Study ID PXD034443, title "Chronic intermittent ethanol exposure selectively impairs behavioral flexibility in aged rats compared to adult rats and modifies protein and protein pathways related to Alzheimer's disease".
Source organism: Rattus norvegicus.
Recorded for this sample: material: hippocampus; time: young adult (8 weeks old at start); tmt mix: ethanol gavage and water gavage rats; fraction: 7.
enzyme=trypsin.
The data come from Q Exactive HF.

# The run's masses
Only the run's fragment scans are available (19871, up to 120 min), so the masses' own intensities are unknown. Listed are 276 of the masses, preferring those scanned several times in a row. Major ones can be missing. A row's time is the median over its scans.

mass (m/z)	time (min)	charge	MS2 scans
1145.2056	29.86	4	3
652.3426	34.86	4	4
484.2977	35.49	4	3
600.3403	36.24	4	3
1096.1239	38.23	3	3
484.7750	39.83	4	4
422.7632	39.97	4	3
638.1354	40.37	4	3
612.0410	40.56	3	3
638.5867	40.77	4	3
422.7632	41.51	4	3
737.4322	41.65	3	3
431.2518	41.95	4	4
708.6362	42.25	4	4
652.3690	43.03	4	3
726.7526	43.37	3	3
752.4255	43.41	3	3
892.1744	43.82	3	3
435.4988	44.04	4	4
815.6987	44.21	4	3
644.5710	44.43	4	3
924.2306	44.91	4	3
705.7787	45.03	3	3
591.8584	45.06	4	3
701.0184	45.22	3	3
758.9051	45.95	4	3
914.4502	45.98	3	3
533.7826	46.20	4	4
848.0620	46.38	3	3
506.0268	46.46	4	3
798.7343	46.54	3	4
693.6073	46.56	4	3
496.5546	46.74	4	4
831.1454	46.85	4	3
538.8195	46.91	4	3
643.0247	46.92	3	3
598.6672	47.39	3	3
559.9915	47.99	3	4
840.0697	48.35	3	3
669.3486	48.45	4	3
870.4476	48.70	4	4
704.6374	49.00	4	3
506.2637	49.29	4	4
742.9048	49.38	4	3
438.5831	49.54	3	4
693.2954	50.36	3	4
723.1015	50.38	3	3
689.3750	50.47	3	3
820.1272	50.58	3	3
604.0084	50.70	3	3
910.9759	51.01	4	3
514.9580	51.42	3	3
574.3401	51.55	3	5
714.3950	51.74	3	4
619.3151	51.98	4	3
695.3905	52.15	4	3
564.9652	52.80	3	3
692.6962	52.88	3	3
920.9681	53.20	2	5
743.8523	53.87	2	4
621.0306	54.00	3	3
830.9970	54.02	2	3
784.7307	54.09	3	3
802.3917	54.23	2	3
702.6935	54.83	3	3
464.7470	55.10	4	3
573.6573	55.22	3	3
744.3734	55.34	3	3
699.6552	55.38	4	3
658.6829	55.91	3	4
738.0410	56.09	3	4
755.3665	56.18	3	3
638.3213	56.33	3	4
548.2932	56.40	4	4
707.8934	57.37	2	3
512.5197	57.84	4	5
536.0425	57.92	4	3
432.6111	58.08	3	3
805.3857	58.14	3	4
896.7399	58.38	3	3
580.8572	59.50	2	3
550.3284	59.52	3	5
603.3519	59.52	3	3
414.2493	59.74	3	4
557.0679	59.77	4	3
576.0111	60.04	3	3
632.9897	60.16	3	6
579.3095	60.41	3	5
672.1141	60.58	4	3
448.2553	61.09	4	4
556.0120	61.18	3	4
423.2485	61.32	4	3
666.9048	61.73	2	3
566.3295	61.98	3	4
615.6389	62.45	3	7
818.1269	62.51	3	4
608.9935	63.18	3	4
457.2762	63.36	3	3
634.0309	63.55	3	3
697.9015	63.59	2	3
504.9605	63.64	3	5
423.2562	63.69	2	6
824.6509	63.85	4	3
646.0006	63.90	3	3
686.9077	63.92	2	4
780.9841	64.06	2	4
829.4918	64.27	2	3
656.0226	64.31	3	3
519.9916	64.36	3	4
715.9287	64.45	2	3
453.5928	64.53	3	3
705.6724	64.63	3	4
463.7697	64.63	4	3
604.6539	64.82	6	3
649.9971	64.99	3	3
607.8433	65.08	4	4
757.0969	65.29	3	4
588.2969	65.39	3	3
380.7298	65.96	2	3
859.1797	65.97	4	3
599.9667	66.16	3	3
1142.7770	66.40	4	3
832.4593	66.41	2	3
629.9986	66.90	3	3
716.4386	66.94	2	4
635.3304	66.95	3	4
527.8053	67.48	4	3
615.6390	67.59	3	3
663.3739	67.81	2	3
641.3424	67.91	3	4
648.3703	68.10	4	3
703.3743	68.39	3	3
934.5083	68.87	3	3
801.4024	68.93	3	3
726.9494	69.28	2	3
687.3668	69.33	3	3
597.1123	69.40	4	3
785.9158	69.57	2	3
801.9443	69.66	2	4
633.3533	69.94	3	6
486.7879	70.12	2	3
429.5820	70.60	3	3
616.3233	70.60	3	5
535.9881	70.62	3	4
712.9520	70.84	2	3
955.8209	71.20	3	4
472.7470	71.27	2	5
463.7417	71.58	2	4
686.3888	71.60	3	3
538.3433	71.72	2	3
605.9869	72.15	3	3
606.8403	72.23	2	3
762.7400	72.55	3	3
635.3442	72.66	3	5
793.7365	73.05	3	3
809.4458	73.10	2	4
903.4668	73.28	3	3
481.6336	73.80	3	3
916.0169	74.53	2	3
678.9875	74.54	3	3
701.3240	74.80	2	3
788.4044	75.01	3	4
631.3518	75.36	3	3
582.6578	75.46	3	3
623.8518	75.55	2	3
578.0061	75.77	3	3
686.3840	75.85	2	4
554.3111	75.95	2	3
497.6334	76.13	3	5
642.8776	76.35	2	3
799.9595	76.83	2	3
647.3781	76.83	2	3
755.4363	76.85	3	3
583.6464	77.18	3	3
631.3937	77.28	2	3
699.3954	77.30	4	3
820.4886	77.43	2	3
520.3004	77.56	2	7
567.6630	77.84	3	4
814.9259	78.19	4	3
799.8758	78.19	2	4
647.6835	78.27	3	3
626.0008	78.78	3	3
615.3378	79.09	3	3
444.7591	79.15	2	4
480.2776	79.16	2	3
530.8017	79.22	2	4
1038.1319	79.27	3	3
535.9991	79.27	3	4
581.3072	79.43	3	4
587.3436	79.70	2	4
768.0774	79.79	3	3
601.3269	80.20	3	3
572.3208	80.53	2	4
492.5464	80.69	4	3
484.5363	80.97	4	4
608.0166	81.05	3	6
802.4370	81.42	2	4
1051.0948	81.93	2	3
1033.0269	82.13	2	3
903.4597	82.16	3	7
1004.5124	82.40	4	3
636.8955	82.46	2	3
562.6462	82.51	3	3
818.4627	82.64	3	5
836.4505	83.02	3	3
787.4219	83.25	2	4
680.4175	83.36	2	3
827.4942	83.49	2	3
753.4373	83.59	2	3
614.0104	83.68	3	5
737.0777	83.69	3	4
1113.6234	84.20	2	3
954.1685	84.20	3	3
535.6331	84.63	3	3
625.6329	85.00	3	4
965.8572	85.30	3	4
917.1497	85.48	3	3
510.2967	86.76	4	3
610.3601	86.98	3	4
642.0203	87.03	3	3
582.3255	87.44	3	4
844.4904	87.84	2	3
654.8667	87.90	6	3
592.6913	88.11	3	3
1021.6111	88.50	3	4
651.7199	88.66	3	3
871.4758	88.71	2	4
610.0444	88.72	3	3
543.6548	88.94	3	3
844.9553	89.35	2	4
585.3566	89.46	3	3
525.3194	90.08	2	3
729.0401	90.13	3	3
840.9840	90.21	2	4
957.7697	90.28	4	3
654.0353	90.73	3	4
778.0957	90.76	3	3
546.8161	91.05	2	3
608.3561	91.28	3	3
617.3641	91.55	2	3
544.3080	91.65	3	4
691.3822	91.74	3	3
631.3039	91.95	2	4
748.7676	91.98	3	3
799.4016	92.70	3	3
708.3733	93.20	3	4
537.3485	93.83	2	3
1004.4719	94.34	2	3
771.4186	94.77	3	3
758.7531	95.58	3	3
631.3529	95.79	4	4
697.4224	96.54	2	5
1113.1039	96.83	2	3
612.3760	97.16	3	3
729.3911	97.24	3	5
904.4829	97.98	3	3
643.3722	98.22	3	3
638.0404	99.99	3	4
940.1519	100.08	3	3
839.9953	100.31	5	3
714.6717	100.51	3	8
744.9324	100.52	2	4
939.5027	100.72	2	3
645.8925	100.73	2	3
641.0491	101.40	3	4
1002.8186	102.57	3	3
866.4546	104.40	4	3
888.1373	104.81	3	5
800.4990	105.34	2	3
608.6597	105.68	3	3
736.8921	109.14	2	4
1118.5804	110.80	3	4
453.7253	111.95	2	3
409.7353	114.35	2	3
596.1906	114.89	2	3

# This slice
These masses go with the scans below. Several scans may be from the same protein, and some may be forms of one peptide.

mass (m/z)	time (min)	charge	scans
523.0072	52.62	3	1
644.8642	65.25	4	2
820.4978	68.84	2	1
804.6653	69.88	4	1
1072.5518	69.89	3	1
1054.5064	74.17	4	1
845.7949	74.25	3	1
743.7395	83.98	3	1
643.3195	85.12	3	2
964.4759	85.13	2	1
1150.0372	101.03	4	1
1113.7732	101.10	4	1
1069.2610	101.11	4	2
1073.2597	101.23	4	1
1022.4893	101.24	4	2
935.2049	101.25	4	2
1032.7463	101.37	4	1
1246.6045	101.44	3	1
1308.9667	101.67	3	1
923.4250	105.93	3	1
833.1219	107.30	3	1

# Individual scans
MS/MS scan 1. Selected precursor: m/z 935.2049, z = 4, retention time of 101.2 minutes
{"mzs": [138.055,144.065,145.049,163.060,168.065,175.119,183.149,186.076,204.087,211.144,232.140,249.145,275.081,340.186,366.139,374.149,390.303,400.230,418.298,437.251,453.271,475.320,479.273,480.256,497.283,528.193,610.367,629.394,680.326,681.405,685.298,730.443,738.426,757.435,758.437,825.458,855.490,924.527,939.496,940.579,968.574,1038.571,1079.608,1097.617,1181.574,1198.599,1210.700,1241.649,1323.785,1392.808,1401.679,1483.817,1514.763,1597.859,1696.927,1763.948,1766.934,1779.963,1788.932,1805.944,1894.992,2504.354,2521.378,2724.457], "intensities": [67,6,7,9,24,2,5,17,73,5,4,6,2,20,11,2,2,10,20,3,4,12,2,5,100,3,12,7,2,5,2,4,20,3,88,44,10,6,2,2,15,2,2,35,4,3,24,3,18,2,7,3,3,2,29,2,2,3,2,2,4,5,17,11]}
Proposed sequence: [+304.2071]-IGPGEPLELLC[+57.0215]N[+1216.4229]VSGALPPAGR, probability 90%
From: Immunoglobulin superfamily member 8 (Igsf8, A0A8I6ANQ3)
Assigned peaks: 175.119 is y1 | 232.140 is y2 | 400.230 is y4 | 497.283 is y5 | 249.145 is y5++ | 610.367 is y6 | 681.405 is y7 | 738.426 is y8 | 825.458 is y9 | 924.527 is y10 | 1038.571 is y11 | 1198.599 is y12 | 1763.948 is y17 | 418.298 is b1 | 475.320 is b2 | 629.394 is b4 | 758.437 is b5 | 855.490 is b6 | 968.574 is b7 | 1097.617 is b8 | 1210.700 is b9 | 1323.785 is b10 | 1483.817 is b11 | 1597.859 is b12 | 1696.927 is b13 | 480.256 is y5-NH3 | 1181.574 is y12-NH3 | 1079.608 is b8-H2O | 1766.934 is b14-NH3 | 1894.992 is b16-NH3 | 390.303 is a1 | 730.443 is a5 | 940.579 is a7 | 138.055 is HexNAc fragment oxonium | 144.065 is HexNAc fragment oxonium | 168.065 is HexNAc-2H2O oxonium | 186.076 is HexNAc-H2O oxonium | 204.087 is HexNAc oxonium | 366.139 is HexHexNAc oxonium | 528.193 is Hex2HexNAc oxonium | 2521.378 is Y0 | 2724.457 is Y1 | 183.149 is PL-CO internal | 211.144 is PL internal | 275.081 is C[+57.0215]N internal | 340.186 is EPL internal | 374.149 is C[+57.0215]NV internal | 453.271 is PLEL internal

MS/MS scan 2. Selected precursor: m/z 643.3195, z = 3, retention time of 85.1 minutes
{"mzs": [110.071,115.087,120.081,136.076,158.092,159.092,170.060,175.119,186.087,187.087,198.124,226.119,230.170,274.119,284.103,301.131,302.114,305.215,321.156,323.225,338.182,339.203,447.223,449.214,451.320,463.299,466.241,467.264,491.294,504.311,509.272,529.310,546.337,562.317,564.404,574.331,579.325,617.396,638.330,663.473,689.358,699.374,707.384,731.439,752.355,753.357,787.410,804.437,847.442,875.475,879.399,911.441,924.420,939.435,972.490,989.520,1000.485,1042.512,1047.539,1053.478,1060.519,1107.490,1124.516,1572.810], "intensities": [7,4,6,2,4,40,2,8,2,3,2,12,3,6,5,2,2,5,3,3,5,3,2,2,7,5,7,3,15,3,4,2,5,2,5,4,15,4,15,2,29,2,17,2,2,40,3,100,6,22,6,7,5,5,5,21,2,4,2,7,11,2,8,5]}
Proposed sequence: [+304.2071]-WM[+15.9949]DWNAPQIQYR, probability 99%
From: Neural cell adhesion molecule L1 (L1cam, Q05695)
Assigned peaks: 175.119 is y1 | 338.182 is y2 | 466.241 is y3 | 579.325 is y4 | 707.384 is y5 | 804.437 is y6 | 875.475 is y7 | 989.520 is y8 | 491.294 is b1 | 638.330 is b2 | 753.357 is b3 | 939.435 is b4 | 1053.478 is b5 | 1124.516 is b6 | 158.092 is y1-NH3 | 321.156 is y2-NH3 | 449.214 is y3-NH3 | 787.410 is y6-NH3 | 972.490 is y8-NH3 | 574.331 is b2-CH4SO | 689.358 is b3-CH4SO | 1060.519 is b6-CH4SO | 1107.490 is b6-NH3 | 463.299 is a1 | 911.441 is a4 | 186.087 is NA internal | 198.124 is PQ-CO internal | 226.119 is PQ internal | 274.119 is DW-CO internal | 301.131 is WN internal | 302.114 is DW internal | 339.203 is PQI internal | 467.264 is PQIQ internal | 136.076 is Imm-Y | 159.092 is Imm-W | 305.215 is intact tag
Likely interfering peptide: [+304.2071]-AGALNSNDAFVLK[+304.2071] (3+), giving 451.320 is y1 | 504.311 is b3 | 564.404 is y2 | 617.396 is b4 | 663.473 is y3 | 731.439 is b5 | 1047.539 is b8

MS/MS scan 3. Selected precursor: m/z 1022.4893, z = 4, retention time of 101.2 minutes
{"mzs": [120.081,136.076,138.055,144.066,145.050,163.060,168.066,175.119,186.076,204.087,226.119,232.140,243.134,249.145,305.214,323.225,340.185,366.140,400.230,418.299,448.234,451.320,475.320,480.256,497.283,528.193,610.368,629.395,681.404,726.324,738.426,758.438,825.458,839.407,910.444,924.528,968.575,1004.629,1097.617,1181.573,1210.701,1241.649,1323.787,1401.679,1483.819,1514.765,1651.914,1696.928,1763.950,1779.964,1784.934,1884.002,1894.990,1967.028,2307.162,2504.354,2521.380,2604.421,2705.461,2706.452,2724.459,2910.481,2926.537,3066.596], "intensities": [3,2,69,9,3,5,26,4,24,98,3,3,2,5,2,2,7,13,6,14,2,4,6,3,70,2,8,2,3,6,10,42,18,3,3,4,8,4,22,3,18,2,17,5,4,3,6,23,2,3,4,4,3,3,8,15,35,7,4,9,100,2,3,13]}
Proposed sequence: [+304.2071]-IGPGEPLELLC[+57.0215]N[+1565.5601]VSGALPPAGR, probability 90%
From: Immunoglobulin superfamily member 8 (Igsf8, A0A8I6ANQ3)
Assigned peaks: 175.119 is y1 | 232.140 is y2 | 400.230 is y4 | 497.283 is y5 | 249.145 is y5++ | 610.368 is y6 | 681.404 is y7 | 738.426 is y8 | 825.458 is y9 | 924.528 is y10 | 1763.950 is y17 | 418.299 is b1 | 475.320 is b2 | 629.395 is b4 | 758.438 is b5 | 968.575 is b7 | 1097.617 is b8 | 1210.701 is b9 | 1323.787 is b10 | 1483.819 is b11 | 1696.928 is b13 | 480.256 is y5-NH3 | 1181.573 is y12-NH3 | 1894.990 is b16-NH3 | 138.055 is HexNAc fragment oxonium | 144.066 is HexNAc fragment oxonium | 168.066 is HexNAc-2H2O oxonium | 186.076 is HexNAc-H2O oxonium | 204.087 is HexNAc oxonium | 366.140 is HexHexNAc oxonium | 528.193 is Hex2HexNAc oxonium | 2521.380 is Y0 | 2724.459 is Y1 | 226.119 is PAG internal | 243.134 is LE internal | 340.185 is EPL internal | 305.214 is intact tag

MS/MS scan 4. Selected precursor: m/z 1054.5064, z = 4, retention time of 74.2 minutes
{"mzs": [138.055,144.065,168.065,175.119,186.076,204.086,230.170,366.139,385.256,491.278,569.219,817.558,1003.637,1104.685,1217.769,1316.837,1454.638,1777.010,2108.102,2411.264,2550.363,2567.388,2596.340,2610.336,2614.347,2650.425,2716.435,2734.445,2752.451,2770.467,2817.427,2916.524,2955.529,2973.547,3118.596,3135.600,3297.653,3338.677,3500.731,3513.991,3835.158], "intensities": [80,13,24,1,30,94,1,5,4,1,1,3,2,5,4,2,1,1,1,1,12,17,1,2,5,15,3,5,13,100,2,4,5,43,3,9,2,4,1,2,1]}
Proposed sequence: [+304.2071]-GEGN[+1647.6132]ETNNMVITWK[+304.2071]PLR, probability 90%
From: Neural cell adhesion molecule L1 (L1cam, Q05695)
Assigned peaks: 175.119 is y1 | 385.256 is y3 | 817.558 is y4 | 1003.637 is y5 | 1104.685 is y6 | 1217.769 is y7 | 1316.837 is y8 | 1777.010 is y12 | 491.278 is b2 | 138.055 is HexNAc fragment oxonium | 144.065 is HexNAc fragment oxonium | 168.065 is HexNAc-2H2O oxonium | 186.076 is HexNAc-H2O oxonium | 204.086 is HexNAc oxonium | 366.139 is HexHexNAc oxonium | 2567.388 is Y0 | 2770.467 is Y1 | 2916.524 is Y1+Fuc | 2973.547 is Y2 | 3135.600 is Y3 | 3297.653 is Y4

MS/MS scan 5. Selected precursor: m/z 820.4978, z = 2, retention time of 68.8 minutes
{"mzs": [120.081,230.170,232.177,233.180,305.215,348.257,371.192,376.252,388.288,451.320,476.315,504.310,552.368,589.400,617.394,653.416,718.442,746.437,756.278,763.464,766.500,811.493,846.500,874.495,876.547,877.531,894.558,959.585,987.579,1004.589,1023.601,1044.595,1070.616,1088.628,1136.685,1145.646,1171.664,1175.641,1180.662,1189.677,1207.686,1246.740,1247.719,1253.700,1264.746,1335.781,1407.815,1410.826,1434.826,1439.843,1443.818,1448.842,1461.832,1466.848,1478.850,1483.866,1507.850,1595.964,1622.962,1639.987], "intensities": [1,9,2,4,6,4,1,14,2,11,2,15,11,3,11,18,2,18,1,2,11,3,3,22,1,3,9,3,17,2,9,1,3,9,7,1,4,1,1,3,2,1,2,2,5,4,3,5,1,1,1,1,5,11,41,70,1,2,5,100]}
Proposed sequence: [+304.2071]-AQLEQLTTK[+304.2071], probability 99%
From: Retinaldehyde-binding protein 1 (Rlbp1, A6JC48)
Assigned peaks: 451.320 is y1 | 552.368 is y2 | 653.416 is y3 | 766.500 is y4 | 894.558 is y5 | 1023.601 is y6 | 1136.685 is y7 | 1264.746 is y8 | 376.252 is b1 | 504.310 is b2 | 617.394 is b3 | 746.437 is b4 | 874.495 is b5 | 987.579 is b6 | 1088.628 is b7 | 1189.677 is b8 | 876.547 is y5-H2O | 877.531 is y5-NH3 | 1246.740 is y8-H2O | 1247.719 is y8-NH3 | 1070.616 is b7-H2O | 1171.664 is b8-H2O | 348.257 is a1 | 476.315 is a2 | 589.400 is a3 | 718.442 is a4 | 846.500 is a5 | 959.585 is a6 | 811.493 is precursor-H2O++ | 1639.987 is precursor | 371.192 is QLE internal | 305.215 is intact tag

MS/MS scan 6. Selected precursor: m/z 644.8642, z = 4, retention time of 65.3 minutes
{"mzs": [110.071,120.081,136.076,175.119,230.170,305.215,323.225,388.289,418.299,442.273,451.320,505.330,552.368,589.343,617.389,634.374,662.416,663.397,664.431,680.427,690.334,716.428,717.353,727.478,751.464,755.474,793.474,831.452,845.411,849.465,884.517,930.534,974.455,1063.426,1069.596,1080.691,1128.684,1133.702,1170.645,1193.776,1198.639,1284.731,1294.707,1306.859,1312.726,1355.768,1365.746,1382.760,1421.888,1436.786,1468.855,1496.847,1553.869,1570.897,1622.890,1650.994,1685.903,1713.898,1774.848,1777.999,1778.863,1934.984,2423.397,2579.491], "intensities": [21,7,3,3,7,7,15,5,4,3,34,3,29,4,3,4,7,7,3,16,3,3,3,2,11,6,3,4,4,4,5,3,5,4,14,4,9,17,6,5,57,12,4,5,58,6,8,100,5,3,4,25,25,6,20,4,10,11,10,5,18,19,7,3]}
Proposed sequence: [+304.2071]-LTVHEGQELALGC[+57.0215]LAQTK[+304.2071], probability 99%
From: Immunoglobulin superfamily member 8 (Igsf8, A0A8I6ANQ3)
Assigned peaks: 451.320 is y1 | 552.368 is y2 | 680.427 is y3 | 751.464 is y4 | 418.299 is b1 | 755.474 is b4 | 884.517 is b5 | 1069.596 is b7 | 1198.639 is b8 | 1382.760 is b10 | 662.416 is y3-H2O | 663.397 is y3-NH3 | 1294.707 is b9-NH3 | 1365.746 is b10-NH3 | 727.478 is a4 | 1170.645 is a8 | 110.071 is Imm-H | 305.215 is intact tag

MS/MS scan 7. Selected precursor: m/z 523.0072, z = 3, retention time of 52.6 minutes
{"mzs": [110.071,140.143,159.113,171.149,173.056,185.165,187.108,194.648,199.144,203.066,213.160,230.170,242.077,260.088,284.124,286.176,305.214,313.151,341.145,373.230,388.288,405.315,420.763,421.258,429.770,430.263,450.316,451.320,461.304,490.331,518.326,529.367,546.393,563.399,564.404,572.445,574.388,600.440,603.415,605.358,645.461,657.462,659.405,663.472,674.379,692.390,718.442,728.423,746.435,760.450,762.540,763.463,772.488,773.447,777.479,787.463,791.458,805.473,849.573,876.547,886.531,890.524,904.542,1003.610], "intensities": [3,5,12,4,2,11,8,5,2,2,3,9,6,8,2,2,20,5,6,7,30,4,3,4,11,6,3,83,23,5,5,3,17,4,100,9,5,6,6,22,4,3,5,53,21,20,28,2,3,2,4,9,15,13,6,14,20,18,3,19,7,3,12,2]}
Proposed sequence: LK[+304.2071]GDSVVLK[+304.2071], probability 99%
From: Immunoglobulin superfamily member 8 (Igsf8, A0A8I6ANQ3)
Assigned peaks: 451.320 is y1 | 564.404 is y2 | 663.472 is y3 | 762.540 is y4 | 849.573 is y5 | 546.393 is b2 | 603.415 is b3 | 718.442 is b4 | 805.473 is b5 | 904.542 is b6 | 1003.610 is b7 | 645.461 is y3-H2O | 529.367 is b2-NH3 | 787.463 is b5-H2O | 886.531 is b6-H2O | 777.479 is a5 | 876.547 is a6 | 159.113 is SV-CO internal | 171.149 is VV-CO internal | 173.056 is GD internal | 185.165 is VL-CO internal | 187.108 is SV internal | 199.144 is VV internal | 203.066 is DS internal | 213.160 is VL internal | 242.077 is GDS-H2O internal | 260.088 is GDS internal | 286.176 is SVV internal | 490.331 is K[+304.2071]G internal | 605.358 is K[+304.2071]GD internal | 692.390 is K[+304.2071]GDS internal | 305.214 is intact tag

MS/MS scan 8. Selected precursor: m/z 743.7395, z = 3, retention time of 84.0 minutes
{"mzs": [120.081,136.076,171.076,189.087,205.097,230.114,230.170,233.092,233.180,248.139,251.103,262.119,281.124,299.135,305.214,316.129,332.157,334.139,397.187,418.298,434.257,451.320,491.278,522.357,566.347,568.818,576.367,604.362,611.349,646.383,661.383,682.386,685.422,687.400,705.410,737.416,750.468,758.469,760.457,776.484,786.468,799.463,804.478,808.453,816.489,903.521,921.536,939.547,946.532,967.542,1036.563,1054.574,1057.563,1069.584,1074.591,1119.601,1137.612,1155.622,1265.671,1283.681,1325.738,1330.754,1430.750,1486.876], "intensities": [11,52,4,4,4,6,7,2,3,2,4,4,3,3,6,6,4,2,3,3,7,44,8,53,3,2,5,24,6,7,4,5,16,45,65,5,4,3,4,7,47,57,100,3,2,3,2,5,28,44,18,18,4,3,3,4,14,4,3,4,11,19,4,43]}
Proposed sequence: [+304.2071]-EGITVYSTQFGGYAK[+304.2071], probability 99%
From: Heme-binding protein 1 (Hebp1, A0A9K3Y6Z3)
Assigned peaks: 451.320 is y1 | 522.357 is y2 | 685.422 is y3 | 799.463 is y5 | 946.532 is y6 | 1074.591 is y7 | 434.257 is b1 | 491.278 is b2 | 604.362 is b3 | 705.410 is b4 | 804.478 is b5 | 967.542 is b6 | 1054.574 is b7 | 1155.622 is b8 | 1283.681 is b9 | 1430.750 is b10 | 1057.563 is y7-NH3 | 687.400 is b4-H2O | 786.468 is b5-H2O | 1036.563 is b7-H2O | 1137.612 is b8-H2O | 1265.671 is b9-H2O | 576.367 is a3 | 776.484 is a5 | 939.547 is a6 | 171.076 is ST-H2O internal | 189.087 is ST internal | 205.097 is FG internal | 230.114 is TQ internal | 233.092 is YS-H2O internal | 251.103 is YS internal | 262.119 is FGG internal | 120.081 is Imm-F | 136.076 is Imm-Y | 305.214 is intact tag
Likely interfering peptide: [+304.2071]-VNQIGSVTEAIQAC[+57.0215]K[+304.2071] (3+), giving 611.349 is y2 | 646.383 is b3 | 682.386 is y3 | 816.489 is b5 | 903.521 is b6

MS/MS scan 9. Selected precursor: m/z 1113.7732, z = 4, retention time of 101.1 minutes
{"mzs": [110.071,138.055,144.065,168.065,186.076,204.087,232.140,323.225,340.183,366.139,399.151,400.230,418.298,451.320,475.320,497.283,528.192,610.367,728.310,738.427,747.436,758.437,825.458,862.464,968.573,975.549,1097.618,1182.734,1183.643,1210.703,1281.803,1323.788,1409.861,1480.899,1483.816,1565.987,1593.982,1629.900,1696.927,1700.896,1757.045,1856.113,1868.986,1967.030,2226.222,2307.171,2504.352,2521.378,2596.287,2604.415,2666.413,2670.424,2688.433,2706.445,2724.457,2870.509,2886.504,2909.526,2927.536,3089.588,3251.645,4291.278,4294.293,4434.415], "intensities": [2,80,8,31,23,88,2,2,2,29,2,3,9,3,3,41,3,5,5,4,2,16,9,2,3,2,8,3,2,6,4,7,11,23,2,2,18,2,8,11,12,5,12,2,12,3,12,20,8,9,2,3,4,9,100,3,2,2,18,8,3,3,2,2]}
Proposed sequence: [+304.2071]-IGPGEPLELLC[+57.0215]N[+1930.6923]VSGALPPAGR, probability 90%
From: Immunoglobulin superfamily member 8 (Igsf8, A0A8I6ANQ3)
Assigned peaks: 232.140 is y2 | 400.230 is y4 | 497.283 is y5 | 610.367 is y6 | 738.427 is y8 | 825.458 is y9 | 418.298 is b1 | 475.320 is b2 | 758.437 is b5 | 968.573 is b7 | 1097.618 is b8 | 1210.703 is b9 | 1323.788 is b10 | 1483.816 is b11 | 1696.927 is b13 | 138.055 is HexNAc fragment oxonium | 144.065 is HexNAc fragment oxonium | 168.065 is HexNAc-2H2O oxonium | 186.076 is HexNAc-H2O oxonium | 204.087 is HexNAc oxonium | 366.139 is HexHexNAc oxonium | 528.192 is Hex2HexNAc oxonium | 2521.378 is Y0 | 2724.457 is Y1 | 2870.509 is Y1+Fuc | 2927.536 is Y2 | 3089.588 is Y3 | 3251.645 is Y4

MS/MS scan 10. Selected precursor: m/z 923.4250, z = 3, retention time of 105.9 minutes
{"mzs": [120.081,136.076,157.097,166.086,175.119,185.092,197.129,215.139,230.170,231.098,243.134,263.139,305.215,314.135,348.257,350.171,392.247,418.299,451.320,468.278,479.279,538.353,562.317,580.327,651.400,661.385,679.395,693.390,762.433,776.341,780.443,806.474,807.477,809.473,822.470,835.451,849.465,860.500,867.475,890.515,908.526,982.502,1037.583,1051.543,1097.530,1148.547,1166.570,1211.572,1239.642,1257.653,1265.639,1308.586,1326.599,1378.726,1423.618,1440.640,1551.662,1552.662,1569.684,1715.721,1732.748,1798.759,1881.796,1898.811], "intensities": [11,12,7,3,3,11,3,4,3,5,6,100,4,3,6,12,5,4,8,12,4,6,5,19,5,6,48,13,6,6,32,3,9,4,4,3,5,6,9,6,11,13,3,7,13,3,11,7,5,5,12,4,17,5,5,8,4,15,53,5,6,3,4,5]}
Proposed sequence: [+304.2071]-SSTVTSDDNDNEYTTELELSPF, probability 99%
From: Prosaposin receptor GPR37 (Gpr37, Q9QYC6)
Assigned peaks: 166.086 is y1 | 263.139 is y2 | 350.171 is y3 | 392.247 is b1 | 479.279 is b2 | 580.327 is b3 | 679.395 is b4 | 780.443 is b5 | 867.475 is b6 | 982.502 is b7 | 1097.530 is b8 | 1211.572 is b9 | 1326.599 is b10 | 1440.640 is b11 | 1569.684 is b12 | 1732.748 is b13 | 562.317 is b3-H2O | 661.385 is b4-H2O | 762.433 is b5-H2O | 849.465 is b6-H2O | 1308.586 is b10-H2O | 1423.618 is b11-NH3 | 1551.662 is b12-H2O | 1552.662 is b12-NH3 | 1715.721 is b13-NH3 | 651.400 is a4 | 157.097 is SP-CO internal | 185.092 is SP internal | 215.139 is EL-CO internal | 231.098 is TE internal | 243.134 is EL internal | 120.081 is Imm-F | 136.076 is Imm-Y | 305.215 is intact tag

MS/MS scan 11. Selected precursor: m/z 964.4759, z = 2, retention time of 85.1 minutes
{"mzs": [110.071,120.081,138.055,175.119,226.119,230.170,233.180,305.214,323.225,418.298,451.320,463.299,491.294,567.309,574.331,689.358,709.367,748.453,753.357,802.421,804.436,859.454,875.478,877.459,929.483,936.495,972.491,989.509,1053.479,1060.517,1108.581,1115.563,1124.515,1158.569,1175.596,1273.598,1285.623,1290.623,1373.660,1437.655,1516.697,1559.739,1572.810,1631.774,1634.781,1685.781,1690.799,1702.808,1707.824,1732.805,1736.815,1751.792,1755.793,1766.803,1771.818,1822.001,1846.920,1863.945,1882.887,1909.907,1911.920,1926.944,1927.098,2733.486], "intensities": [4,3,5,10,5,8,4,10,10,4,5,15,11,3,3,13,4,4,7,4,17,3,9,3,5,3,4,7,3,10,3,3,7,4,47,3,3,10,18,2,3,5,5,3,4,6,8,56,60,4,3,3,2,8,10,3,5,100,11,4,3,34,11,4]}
Same neutral mass as scan 2, in a different charge state and at about the same time. Shared peaks include scan 2's b1, b3, b5, b6, y1, y6, y7 and y8.
Proposed sequence: [+304.2071]-WM[+15.9949]DWNAPQIQYR, probability 99%
From: Neural cell adhesion molecule L1 (L1cam, Q05695)
Assigned peaks: 175.119 is y1 | 804.436 is y6 | 875.478 is y7 | 989.509 is y8 | 1175.596 is y9 | 1290.623 is y10 | 1437.655 is y11 | 491.294 is b1 | 753.357 is b3 | 1053.479 is b5 | 1124.515 is b6 | 972.491 is y8-NH3 | 1158.569 is y9-NH3 | 1273.598 is y10-NH3 | 1373.660 is y11-CH4SO | 574.331 is b2-CH4SO | 689.358 is b3-CH4SO | 1060.517 is b6-CH4SO | 1285.623 is b8-CH4SO | 1736.815 is b11-NH3 | 463.299 is a1 | 305.214 is intact tag

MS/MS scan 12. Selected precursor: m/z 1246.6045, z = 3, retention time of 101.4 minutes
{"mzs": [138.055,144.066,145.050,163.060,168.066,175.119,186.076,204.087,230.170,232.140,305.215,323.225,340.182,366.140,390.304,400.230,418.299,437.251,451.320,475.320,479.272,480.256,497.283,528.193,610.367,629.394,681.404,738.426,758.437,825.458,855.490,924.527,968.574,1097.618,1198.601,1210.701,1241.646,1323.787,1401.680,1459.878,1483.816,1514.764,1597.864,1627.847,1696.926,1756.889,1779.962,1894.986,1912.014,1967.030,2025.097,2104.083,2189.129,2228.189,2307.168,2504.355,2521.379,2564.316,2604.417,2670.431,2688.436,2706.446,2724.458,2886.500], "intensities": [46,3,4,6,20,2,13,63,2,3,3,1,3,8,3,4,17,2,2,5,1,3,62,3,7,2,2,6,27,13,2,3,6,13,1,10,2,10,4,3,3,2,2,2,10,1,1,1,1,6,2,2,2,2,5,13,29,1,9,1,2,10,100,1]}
Proposed sequence: [+304.2071]-IGPGEPLELLC[+57.0215]N[+1216.4229]VSGALPPAGR, probability 90%
From: Immunoglobulin superfamily member 8 (Igsf8, A0A8I6ANQ3)
Assigned peaks: 175.119 is y1 | 232.140 is y2 | 400.230 is y4 | 497.283 is y5 | 610.367 is y6 | 681.404 is y7 | 738.426 is y8 | 825.458 is y9 | 924.527 is y10 | 1198.601 is y12 | 2104.083 is y21 | 418.299 is b1 | 475.320 is b2 | 629.394 is b4 | 758.437 is b5 | 855.490 is b6 | 968.574 is b7 | 1097.618 is b8 | 1210.701 is b9 | 1323.787 is b10 | 1483.816 is b11 | 1597.864 is b12 | 1696.926 is b13 | 1912.014 is b16 | 2025.097 is b17 | 480.256 is y5-NH3 | 1894.986 is b16-NH3 | 390.304 is a1 | 138.055 is HexNAc fragment oxonium | 144.066 is HexNAc fragment oxonium | 168.066 is HexNAc-2H2O oxonium | 186.076 is HexNAc-H2O oxonium | 204.087 is HexNAc oxonium | 366.140 is HexHexNAc oxonium | 528.193 is Hex2HexNAc oxonium | 2521.379 is Y0 | 2724.458 is Y1 | 305.215 is intact tag

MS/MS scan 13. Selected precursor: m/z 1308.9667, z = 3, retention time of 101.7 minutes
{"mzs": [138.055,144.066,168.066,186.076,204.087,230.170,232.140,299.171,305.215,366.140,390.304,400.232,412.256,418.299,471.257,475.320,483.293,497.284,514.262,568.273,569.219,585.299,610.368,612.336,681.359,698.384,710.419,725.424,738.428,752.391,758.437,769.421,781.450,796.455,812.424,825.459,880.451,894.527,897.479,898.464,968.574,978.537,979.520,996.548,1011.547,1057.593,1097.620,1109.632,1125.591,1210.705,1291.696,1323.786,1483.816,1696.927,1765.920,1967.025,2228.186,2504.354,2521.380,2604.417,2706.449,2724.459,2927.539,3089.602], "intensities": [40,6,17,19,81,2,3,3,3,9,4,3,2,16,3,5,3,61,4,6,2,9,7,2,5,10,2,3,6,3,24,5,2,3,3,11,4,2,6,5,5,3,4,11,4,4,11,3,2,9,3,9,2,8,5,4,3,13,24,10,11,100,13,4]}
Proposed sequence: [+304.2071]-IGPGEPLELLC[+57.0215]NVSGALPPAGR plus an N-glycan near 1404 Da; its composition is open, probability 90%
From: Immunoglobulin superfamily member 8 (Igsf8, A0A8I6ANQ3)
Assigned peaks: 232.140 is y2 | 400.232 is y4 | 497.284 is y5 | 610.368 is y6 | 738.428 is y8 | 825.459 is y9 | 418.299 is b1 | 475.320 is b2 | 758.437 is b5 | 968.574 is b7 | 1097.620 is b8 | 1210.705 is b9 | 1323.786 is b10 | 1483.816 is b11 | 1696.927 is b13 | 390.304 is a1 | 138.055 is HexNAc fragment oxonium | 144.066 is HexNAc fragment oxonium | 168.066 is HexNAc-2H2O oxonium | 186.076 is HexNAc-H2O oxonium | 204.087 is HexNAc oxonium | 366.140 is HexHexNAc oxonium | 2521.380 is Y0 | 2724.459 is Y1 | 2927.539 is Y2 | 3089.602 is Y3 | 305.215 is intact tag

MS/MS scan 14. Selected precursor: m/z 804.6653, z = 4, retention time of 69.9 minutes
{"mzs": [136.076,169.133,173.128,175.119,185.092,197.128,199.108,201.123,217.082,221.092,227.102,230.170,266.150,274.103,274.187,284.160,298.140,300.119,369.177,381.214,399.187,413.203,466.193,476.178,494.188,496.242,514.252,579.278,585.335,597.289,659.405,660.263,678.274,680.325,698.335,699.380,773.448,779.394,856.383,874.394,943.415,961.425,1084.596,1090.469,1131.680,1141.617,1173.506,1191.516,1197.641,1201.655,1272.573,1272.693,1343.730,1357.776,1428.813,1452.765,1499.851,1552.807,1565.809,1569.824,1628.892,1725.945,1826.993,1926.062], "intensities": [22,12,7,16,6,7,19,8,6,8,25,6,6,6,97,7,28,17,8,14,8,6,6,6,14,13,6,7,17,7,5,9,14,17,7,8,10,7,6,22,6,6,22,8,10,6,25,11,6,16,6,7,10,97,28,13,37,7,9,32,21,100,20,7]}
Proposed sequence: YGSGEPSPVSETVVTPEAAPEK[+304.2071]NPVDVR, probability 99%
From: a variant or close relative of Neural cell adhesion molecule L1 (L1cam, Q05695)
Assigned peaks: 175.119 is y1 | 274.187 is y2 | 585.335 is y5 | 699.380 is y6 | 1131.680 is y7 | 1357.776 is y9 | 1428.813 is y10 | 1499.851 is y11 | 1628.892 is y12 | 1725.945 is y13 | 1826.993 is y14 | 1926.062 is y15 | 221.092 is b2 | 494.188 is b5 | 678.274 is b7 | 874.394 is b9 | 961.425 is b10 | 1090.469 is b11 | 1191.516 is b12 | 476.178 is b5-H2O | 660.263 is b7-H2O | 856.383 is b9-H2O | 943.415 is b10-H2O | 1173.506 is b12-H2O | 1272.573 is b13-H2O | 466.193 is a5 | 169.133 is PV-CO internal | 173.128 is TV-CO internal | 185.092 is PS internal | 197.128 is PV internal | 199.108 is TP internal | 201.123 is TV internal | 217.082 is SE internal | 227.102 is EP internal | 266.150 is SPV-H2O internal | 274.103 is SGE internal | 284.160 is SPV internal | 298.140 is PEA internal | 369.177 is PEAA internal | 381.214 is PSPV internal | 399.187 is TPEA internal | 413.203 is PVSE internal | 514.252 is PVSET internal | 597.289 is PSPVSE internal | 659.405 is PEK[+304.2071] internal | 773.448 is PEK[+304.2071]N internal | 136.076 is Imm-Y

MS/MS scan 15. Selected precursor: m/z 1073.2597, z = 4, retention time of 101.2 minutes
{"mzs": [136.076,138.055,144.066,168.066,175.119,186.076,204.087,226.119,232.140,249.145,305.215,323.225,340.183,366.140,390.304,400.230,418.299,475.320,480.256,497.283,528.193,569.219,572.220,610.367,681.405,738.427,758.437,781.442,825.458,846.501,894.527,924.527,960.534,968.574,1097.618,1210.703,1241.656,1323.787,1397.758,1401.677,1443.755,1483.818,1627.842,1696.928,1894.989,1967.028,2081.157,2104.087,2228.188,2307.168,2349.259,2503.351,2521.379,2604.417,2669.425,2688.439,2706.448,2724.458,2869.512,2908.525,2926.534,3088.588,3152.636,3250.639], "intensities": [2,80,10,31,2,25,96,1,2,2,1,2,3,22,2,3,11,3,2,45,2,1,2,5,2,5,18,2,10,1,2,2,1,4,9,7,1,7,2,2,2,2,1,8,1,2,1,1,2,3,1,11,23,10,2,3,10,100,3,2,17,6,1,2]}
Proposed sequence: [+304.2071]-IGPGEPLELLC[+57.0215]NVSGALPPAGR plus an N-glycan near 1769 Da; its composition is open, probability 90%
From: Immunoglobulin superfamily member 8 (Igsf8, A0A8I6ANQ3)
Assigned peaks: 175.119 is y1 | 232.140 is y2 | 400.230 is y4 | 497.283 is y5 | 249.145 is y5++ | 610.367 is y6 | 681.405 is y7 | 738.427 is y8 | 825.458 is y9 | 924.527 is y10 | 2104.087 is y21 | 418.299 is b1 | 475.320 is b2 | 758.437 is b5 | 968.574 is b7 | 1097.618 is b8 | 1210.703 is b9 | 1323.787 is b10 | 1483.818 is b11 | 1696.928 is b13 | 480.256 is y5-NH3 | 1894.989 is b16-NH3 | 390.304 is a1 | 138.055 is HexNAc fragment oxonium | 144.066 is HexNAc fragment oxonium | 168.066 is HexNAc-2H2O oxonium | 186.076 is HexNAc-H2O oxonium | 204.087 is HexNAc oxonium | 366.140 is HexHexNAc oxonium | 528.193 is Hex2HexNAc oxonium | 2521.379 is Y0 | 2724.458 is Y1 | 226.119 is PAG internal | 305.215 is intact tag

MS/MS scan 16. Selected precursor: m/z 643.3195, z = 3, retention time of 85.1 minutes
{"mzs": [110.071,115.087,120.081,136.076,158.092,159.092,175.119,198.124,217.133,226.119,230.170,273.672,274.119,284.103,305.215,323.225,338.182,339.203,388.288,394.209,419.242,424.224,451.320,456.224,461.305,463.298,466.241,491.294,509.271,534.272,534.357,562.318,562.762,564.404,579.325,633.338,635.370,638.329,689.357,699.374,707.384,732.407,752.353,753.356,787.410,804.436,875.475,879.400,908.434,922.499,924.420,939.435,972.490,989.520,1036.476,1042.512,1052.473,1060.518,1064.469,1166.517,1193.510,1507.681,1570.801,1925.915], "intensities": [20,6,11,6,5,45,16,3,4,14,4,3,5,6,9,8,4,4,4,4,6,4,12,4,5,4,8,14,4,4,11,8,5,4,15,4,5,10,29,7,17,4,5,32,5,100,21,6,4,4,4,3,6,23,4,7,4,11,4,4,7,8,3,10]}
Same precursor as scan 2 and at about the same time. Shared peaks include scan 2's y1, y2, y3, y4, y5, y6, y7 and y8.
Proposed sequence: [+304.2071]-WM[+15.9949]DWNAPQIQYR, probability 99%
From: Neural cell adhesion molecule L1 (L1cam, Q05695)
Assigned peaks: 175.119 is y1 | 338.182 is y2 | 466.241 is y3 | 579.325 is y4 | 707.384 is y5 | 804.436 is y6 | 875.475 is y7 | 989.520 is y8 | 491.294 is b1 | 638.329 is b2 | 753.356 is b3 | 939.435 is b4 | 158.092 is y1-NH3 | 787.410 is y6-NH3 | 394.209 is y6-NH3++ | 972.490 is y8-NH3 | 689.357 is b3-CH4SO | 1060.518 is b6-CH4SO | 463.298 is a1 | 198.124 is PQ-CO internal | 226.119 is PQ internal | 339.203 is PQI internal | 136.076 is Imm-Y | 159.092 is Imm-W | 305.215 is intact tag

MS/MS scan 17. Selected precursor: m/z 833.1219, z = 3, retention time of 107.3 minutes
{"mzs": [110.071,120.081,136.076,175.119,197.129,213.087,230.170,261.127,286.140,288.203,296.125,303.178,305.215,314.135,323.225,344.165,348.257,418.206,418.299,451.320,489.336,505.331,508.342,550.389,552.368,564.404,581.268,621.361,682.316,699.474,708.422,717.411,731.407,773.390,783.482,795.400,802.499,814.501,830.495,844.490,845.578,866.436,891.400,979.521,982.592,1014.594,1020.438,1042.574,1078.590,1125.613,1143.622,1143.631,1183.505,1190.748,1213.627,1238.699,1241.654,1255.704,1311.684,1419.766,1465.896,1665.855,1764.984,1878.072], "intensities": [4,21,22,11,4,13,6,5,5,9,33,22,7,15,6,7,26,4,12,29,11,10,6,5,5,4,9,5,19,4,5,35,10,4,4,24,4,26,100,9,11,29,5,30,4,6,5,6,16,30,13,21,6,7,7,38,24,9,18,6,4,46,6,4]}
Proposed sequence: [+304.2071]-ISPDLPDTIYVLALTYDGAR, probability 99%
From: Prosaposin receptor GPR37 (Gpr37, Q9QYC6)
Assigned peaks: 175.119 is y1 | 303.178 is y3 | 418.206 is y4 | 581.268 is y5 | 682.316 is y6 | 795.400 is y7 | 866.436 is y8 | 979.521 is y9 | 1078.590 is y10 | 1241.654 is y11 | 418.299 is b1 | 505.331 is b2 | 717.411 is b4 | 830.495 is b5 | 1042.574 is b7 | 1143.622 is b8 | 1419.766 is b10 | 1125.613 is b8-H2O | 1238.699 is b9-H2O | 802.499 is a5 | 213.087 is PD internal | 296.125 is PDT-H2O internal | 314.135 is PDT internal | 136.076 is Imm-Y | 305.215 is intact tag

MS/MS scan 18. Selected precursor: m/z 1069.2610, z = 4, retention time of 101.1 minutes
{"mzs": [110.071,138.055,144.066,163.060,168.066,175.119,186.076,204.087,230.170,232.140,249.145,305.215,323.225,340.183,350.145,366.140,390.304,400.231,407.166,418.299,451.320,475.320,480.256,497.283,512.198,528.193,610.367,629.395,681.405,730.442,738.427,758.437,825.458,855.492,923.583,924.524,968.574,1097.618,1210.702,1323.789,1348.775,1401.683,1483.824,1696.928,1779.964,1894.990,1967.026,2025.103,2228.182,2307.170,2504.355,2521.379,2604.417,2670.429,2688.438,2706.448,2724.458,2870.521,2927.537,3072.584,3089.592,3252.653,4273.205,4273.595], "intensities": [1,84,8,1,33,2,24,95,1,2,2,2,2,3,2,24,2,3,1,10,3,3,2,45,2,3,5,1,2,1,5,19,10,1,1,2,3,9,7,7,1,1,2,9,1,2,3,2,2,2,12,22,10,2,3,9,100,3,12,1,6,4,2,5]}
Proposed sequence: [+304.2071]-IGPGEPLELLC[+57.0215]NVSGALPPAGR with an N-glycan of about 1753 Da, composition not settled, probability 90%
From: Immunoglobulin superfamily member 8 (Igsf8, A0A8I6ANQ3)
Assigned peaks: 175.119 is y1 | 232.140 is y2 | 400.231 is y4 | 497.283 is y5 | 249.145 is y5++ | 610.367 is y6 | 681.405 is y7 | 738.427 is y8 | 825.458 is y9 | 924.524 is y10 | 418.299 is b1 | 475.320 is b2 | 629.395 is b4 | 758.437 is b5 | 855.492 is b6 | 968.574 is b7 | 1097.618 is b8 | 1210.702 is b9 | 1323.789 is b10 | 1483.824 is b11 | 1696.928 is b13 | 2025.103 is b17 | 480.256 is y5-NH3 | 1894.990 is b16-NH3 | 390.304 is a1 | 730.442 is a5 | 138.055 is HexNAc fragment oxonium | 144.066 is HexNAc fragment oxonium | 168.066 is HexNAc-2H2O oxonium | 186.076 is HexNAc-H2O oxonium | 204.087 is HexNAc oxonium | 366.140 is HexHexNAc oxonium | 512.198 is HexHexNAcFuc oxonium | 528.193 is Hex2HexNAc oxonium | 2521.379 is Y0 | 2724.458 is Y1 | 2870.521 is Y1+Fuc | 2927.537 is Y2 | 3089.592 is Y3 | 305.215 is intact tag

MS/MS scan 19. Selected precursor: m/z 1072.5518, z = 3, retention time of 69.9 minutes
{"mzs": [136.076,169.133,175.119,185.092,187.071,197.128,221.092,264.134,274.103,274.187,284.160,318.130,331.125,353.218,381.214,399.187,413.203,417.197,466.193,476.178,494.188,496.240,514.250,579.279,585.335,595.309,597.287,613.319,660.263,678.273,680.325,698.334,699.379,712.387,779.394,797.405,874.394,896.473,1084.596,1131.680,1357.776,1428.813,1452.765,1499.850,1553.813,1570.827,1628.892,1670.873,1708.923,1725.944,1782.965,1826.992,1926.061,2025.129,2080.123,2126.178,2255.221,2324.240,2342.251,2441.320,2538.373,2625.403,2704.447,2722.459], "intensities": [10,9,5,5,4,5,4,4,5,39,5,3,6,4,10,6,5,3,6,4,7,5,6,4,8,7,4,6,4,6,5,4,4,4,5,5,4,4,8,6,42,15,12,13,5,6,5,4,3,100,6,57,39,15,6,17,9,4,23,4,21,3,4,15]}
Same neutral mass as scan 14, at another charge and at about the same time. The peaks in common include scan 14's y7, y9, y10, y11, y12, y13, y14 and y15.
Proposed sequence: YGSGEPSPVSETVVTPEAAPEK[+304.2071]NPVDVR, probability 99%
From: a variant or close relative of Neural cell adhesion molecule L1 (L1cam, Q05695)
Assigned peaks: 175.119 is y1 | 274.187 is y2 | 585.335 is y5 | 699.379 is y6 | 1131.680 is y7 | 1357.776 is y9 | 1428.813 is y10 | 1499.850 is y11 | 1628.892 is y12 | 1725.944 is y13 | 1826.992 is y14 | 1926.061 is y15 | 2025.129 is y16 | 2126.178 is y17 | 2255.221 is y18 | 2342.251 is y19 | 2441.320 is y20 | 2538.373 is y21 | 2625.403 is y22 | 2722.459 is y23 | 221.092 is b2 | 494.188 is b5 | 678.273 is b7 | 874.394 is b9 | 1708.923 is y13-NH3 | 2324.240 is y19-H2O | 2704.447 is y23-H2O | 476.178 is b5-H2O | 660.263 is b7-H2O | 466.193 is a5 | 169.133 is PV-CO internal | 185.092 is PS internal | 187.071 is GE internal | 197.128 is PV internal | 274.103 is SGE internal | 284.160 is SPV internal | 318.130 is SET internal | 331.125 is GSGE internal | 381.214 is PSPV internal | 399.187 is TPEA internal | 413.203 is PVSE internal | 417.197 is VSET internal | 514.250 is PVSET internal | 597.287 is PSPVSE internal | 613.319 is PVSETV internal | 136.076 is Imm-Y

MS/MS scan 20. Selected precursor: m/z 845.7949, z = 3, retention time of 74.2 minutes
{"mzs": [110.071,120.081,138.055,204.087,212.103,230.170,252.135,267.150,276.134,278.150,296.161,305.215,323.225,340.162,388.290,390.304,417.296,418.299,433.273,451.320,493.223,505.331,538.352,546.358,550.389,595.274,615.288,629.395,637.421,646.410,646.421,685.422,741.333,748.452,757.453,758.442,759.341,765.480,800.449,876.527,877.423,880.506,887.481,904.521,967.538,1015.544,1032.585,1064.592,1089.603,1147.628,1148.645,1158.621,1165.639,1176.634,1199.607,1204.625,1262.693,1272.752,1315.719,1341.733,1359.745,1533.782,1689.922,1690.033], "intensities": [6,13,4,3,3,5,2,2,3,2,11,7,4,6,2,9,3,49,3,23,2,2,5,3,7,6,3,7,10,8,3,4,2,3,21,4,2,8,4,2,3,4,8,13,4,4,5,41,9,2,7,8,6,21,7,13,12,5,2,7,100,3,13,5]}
Proposed sequence: [+304.2071]-IPNQFQGSPPTPSDQSVK[+304.2071], probability 99%
From: Heme-binding protein 1 (Hebp1, A0A9K3Y6Z3)
Assigned peaks: 451.320 is y1 | 550.389 is y2 | 637.421 is y3 | 765.480 is y4 | 880.506 is y5 | 967.538 is y6 | 1064.592 is y7 | 1165.639 is y8 | 1262.693 is y9 | 1359.745 is y10 | 418.299 is b1 | 629.395 is b3 | 757.453 is b4 | 904.521 is b5 | 1032.585 is b6 | 1089.603 is b7 | 1176.634 is b8 | 748.452 is y4-NH3 | 1147.628 is y8-H2O | 1341.733 is y10-H2O | 1015.544 is b6-NH3 | 1158.621 is b8-H2O | 390.304 is a1 | 876.527 is a5 | 1148.645 is a8 | 212.103 is PN internal | 276.134 is QF internal | 278.150 is PPT-H2O internal | 296.161 is PPT internal | 340.162 is PNQ internal | 595.274 is PPTPSD internal | 615.288 is PNQFQ internal | 120.081 is Imm-F | 305.215 is intact tag

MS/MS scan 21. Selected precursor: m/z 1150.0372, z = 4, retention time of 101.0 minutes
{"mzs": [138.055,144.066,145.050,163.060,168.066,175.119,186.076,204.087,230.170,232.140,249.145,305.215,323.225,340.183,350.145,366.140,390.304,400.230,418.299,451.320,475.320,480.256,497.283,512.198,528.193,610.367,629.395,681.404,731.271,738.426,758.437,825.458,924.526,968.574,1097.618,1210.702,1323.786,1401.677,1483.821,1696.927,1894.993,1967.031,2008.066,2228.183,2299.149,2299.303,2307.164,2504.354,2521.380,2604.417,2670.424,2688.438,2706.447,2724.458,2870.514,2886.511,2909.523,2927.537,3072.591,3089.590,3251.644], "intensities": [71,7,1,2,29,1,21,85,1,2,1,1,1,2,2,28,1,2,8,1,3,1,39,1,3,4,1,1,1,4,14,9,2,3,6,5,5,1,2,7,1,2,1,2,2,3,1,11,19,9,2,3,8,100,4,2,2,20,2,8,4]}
Proposed sequence: [+304.2071]-IGPGEPLELLC[+57.0215]NVSGALPPAGR carrying about 2076 Da of N-glycan of unsettled composition, probability 90%
From: Immunoglobulin superfamily member 8 (Igsf8, A0A8I6ANQ3)
Assigned peaks: 175.119 is y1 | 232.140 is y2 | 400.230 is y4 | 497.283 is y5 | 249.145 is y5++ | 610.367 is y6 | 681.404 is y7 | 738.426 is y8 | 825.458 is y9 | 924.526 is y10 | 418.299 is b1 | 475.320 is b2 | 629.395 is b4 | 758.437 is b5 | 968.574 is b7 | 1097.618 is b8 | 1210.702 is b9 | 1323.786 is b10 | 1483.821 is b11 | 1696.927 is b13 | 480.256 is y5-NH3 | 1894.993 is b16-NH3 | 2008.066 is b17-NH3 | 390.304 is a1 | 138.055 is HexNAc fragment oxonium | 144.066 is HexNAc fragment oxonium | 168.066 is HexNAc-2H2O oxonium | 186.076 is HexNAc-H2O oxonium | 204.087 is HexNAc oxonium | 366.140 is HexHexNAc oxonium | 528.193 is Hex2HexNAc oxonium | 2521.380 is Y0 | 2724.458 is Y1 | 2927.537 is Y2 | 3089.590 is Y3 | 3251.644 is Y4 | 305.215 is intact tag

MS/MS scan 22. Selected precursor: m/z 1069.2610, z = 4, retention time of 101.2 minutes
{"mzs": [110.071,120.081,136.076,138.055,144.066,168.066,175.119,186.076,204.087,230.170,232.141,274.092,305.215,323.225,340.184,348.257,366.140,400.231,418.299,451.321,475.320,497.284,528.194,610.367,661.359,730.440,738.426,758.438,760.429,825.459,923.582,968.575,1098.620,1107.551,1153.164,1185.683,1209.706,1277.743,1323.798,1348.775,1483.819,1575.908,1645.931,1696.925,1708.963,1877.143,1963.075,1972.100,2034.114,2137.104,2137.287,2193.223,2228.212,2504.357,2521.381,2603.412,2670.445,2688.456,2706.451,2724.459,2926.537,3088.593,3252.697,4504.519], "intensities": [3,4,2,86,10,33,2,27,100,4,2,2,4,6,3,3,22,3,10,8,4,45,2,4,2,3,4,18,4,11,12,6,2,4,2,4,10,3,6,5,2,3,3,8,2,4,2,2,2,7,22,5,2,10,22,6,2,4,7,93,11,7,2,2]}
Proposed sequence: [+304.2071]-IGPGEPLELLC[+57.0215]NVSGALPPAGR, glycosylated (about 1753 Da of glycan, composition uncertain), probability 90%
From: Immunoglobulin superfamily member 8 (Igsf8, A0A8I6ANQ3)
Assigned peaks: 175.119 is y1 | 232.141 is y2 | 400.231 is y4 | 497.284 is y5 | 610.367 is y6 | 738.426 is y8 | 825.459 is y9 | 418.299 is b1 | 475.320 is b2 | 758.438 is b5 | 968.575 is b7 | 1323.798 is b10 | 1483.819 is b11 | 1696.925 is b13 | 730.440 is a5 | 138.055 is HexNAc fragment oxonium | 144.066 is HexNAc fragment oxonium | 168.066 is HexNAc-2H2O oxonium | 186.076 is HexNAc-H2O oxonium | 204.087 is HexNAc oxonium | 366.140 is HexHexNAc oxonium | 528.194 is Hex2HexNAc oxonium | 2521.381 is Y0 | 2724.459 is Y1 | 340.184 is EPL internal | 305.215 is intact tag

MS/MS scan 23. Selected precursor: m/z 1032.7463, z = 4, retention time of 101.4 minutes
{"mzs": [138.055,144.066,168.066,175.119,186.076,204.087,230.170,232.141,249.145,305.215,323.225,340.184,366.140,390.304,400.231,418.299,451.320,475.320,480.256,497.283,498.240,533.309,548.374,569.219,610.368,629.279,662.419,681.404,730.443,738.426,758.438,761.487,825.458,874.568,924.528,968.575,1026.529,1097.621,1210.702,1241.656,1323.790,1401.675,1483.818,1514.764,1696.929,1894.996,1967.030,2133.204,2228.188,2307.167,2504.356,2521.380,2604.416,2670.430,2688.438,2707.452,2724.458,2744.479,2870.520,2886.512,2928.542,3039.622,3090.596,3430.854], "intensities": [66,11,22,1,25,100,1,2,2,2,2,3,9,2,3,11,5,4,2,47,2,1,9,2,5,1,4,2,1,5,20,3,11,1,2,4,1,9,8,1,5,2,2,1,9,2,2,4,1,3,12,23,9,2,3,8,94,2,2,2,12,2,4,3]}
Proposed sequence: [+304.2071]-IGPGEPLELLC[+57.0215]N[+1606.5867]VSGALPPAGR, probability 90%
From: Immunoglobulin superfamily member 8 (Igsf8, A0A8I6ANQ3)
Assigned peaks: 175.119 is y1 | 232.141 is y2 | 400.231 is y4 | 497.283 is y5 | 249.145 is y5++ | 610.368 is y6 | 681.404 is y7 | 738.426 is y8 | 825.458 is y9 | 924.528 is y10 | 418.299 is b1 | 475.320 is b2 | 758.438 is b5 | 968.575 is b7 | 1097.621 is b8 | 1210.702 is b9 | 1323.790 is b10 | 1483.818 is b11 | 1696.929 is b13 | 480.256 is y5-NH3 | 1894.996 is b16-NH3 | 390.304 is a1 | 730.443 is a5 | 138.055 is HexNAc fragment oxonium | 144.066 is HexNAc fragment oxonium | 168.066 is HexNAc-2H2O oxonium | 186.076 is HexNAc-H2O oxonium | 204.087 is HexNAc oxonium | 366.140 is HexHexNAc oxonium | 2521.380 is Y0 | 2724.458 is Y1 | 2870.520 is Y1+Fuc | 305.215 is intact tag

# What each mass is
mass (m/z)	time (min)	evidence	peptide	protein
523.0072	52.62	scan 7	LK[+304.2071]GDSVVLK[+304.2071]	Igsf8
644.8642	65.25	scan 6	[+304.2071]-LTVHEGQELALGC[+57.0215]LAQTK[+304.2071]	Igsf8
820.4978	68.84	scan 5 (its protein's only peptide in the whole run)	[+304.2071]-AQLEQLTTK[+304.2071]	Rlbp1 (rests on one peptide)
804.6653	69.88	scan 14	YGSGEPSPVSETVVTPEAAPEK[+304.2071]NPVDVR	a variant or close relative of L1cam
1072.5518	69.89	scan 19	YGSGEPSPVSETVVTPEAAPEK[+304.2071]NPVDVR	a variant or close relative of L1cam
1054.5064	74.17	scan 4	[+304.2071]-GEGN[+1647.6132]ETNNMVITWK[+304.2071]PLR	L1cam
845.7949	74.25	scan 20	[+304.2071]-IPNQFQGSPPTPSDQSVK[+304.2071]	Hebp1
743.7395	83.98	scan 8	[+304.2071]-EGITVYSTQFGGYAK[+304.2071]	Hebp1
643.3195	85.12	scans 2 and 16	[+304.2071]-WM[+15.9949]DWNAPQIQYR	L1cam
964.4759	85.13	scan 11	[+304.2071]-WM[+15.9949]DWNAPQIQYR	L1cam
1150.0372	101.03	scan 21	[+304.2071]-IGPGEPLELLC[+57.0215]NVSGALPPAGR plus an N-glycan near 2076 Da; its composition is open	Igsf8
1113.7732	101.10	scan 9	[+304.2071]-IGPGEPLELLC[+57.0215]N[+1930.6923]VSGALPPAGR	Igsf8
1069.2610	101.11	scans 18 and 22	[+304.2071]-IGPGEPLELLC[+57.0215]NVSGALPPAGR, glycosylated (about 1753 Da of glycan, composition uncertain)	Igsf8
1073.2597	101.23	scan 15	[+304.2071]-IGPGEPLELLC[+57.0215]NVSGALPPAGR, glycosylated (about 1769 Da of glycan, composition uncertain)	Igsf8
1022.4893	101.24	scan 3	[+304.2071]-IGPGEPLELLC[+57.0215]N[+1565.5601]VSGALPPAGR	Igsf8
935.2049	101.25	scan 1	[+304.2071]-IGPGEPLELLC[+57.0215]N[+1216.4229]VSGALPPAGR	Igsf8
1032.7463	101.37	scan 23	[+304.2071]-IGPGEPLELLC[+57.0215]N[+1606.5867]VSGALPPAGR	Igsf8
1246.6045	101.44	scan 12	[+304.2071]-IGPGEPLELLC[+57.0215]N[+1216.4229]VSGALPPAGR	Igsf8
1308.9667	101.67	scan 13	[+304.2071]-IGPGEPLELLC[+57.0215]NVSGALPPAGR carrying about 1404 Da of N-glycan of unsettled composition	Igsf8
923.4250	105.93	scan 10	[+304.2071]-SSTVTSDDNDNEYTTELELSPF	Gpr37
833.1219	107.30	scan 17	[+304.2071]-ISPDLPDTIYVLALTYDGAR	Gpr37

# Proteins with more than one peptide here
- Scans 1, 3, 6, 7, 9, 12, 13, 15, 18, 21, 22 and 23: 3 peptides of Immunoglobulin superfamily member 8 (Igsf8, A0A8I6ANQ3). These scans cover residues 153-161, 222-239 and 364-385 of its 661 residues.
- Scans 2, 4, 11, 14, 16 and 19: 3 peptides of Neural cell adhesion molecule L1 (L1cam, Q05695) or of its close relatives.
- Scans 8 and 20: 2 peptides of Heme-binding protein 1 (Hebp1, A0A9K3Y6Z3). These scans cover residues 104-121 and 126-140 of its 190 residues.
- Scans 10 and 17: 2 peptides of Prosaposin receptor GPR37 (Gpr37, Q9QYC6). These scans cover residues 413-432 and 565-586 of its 603 residues.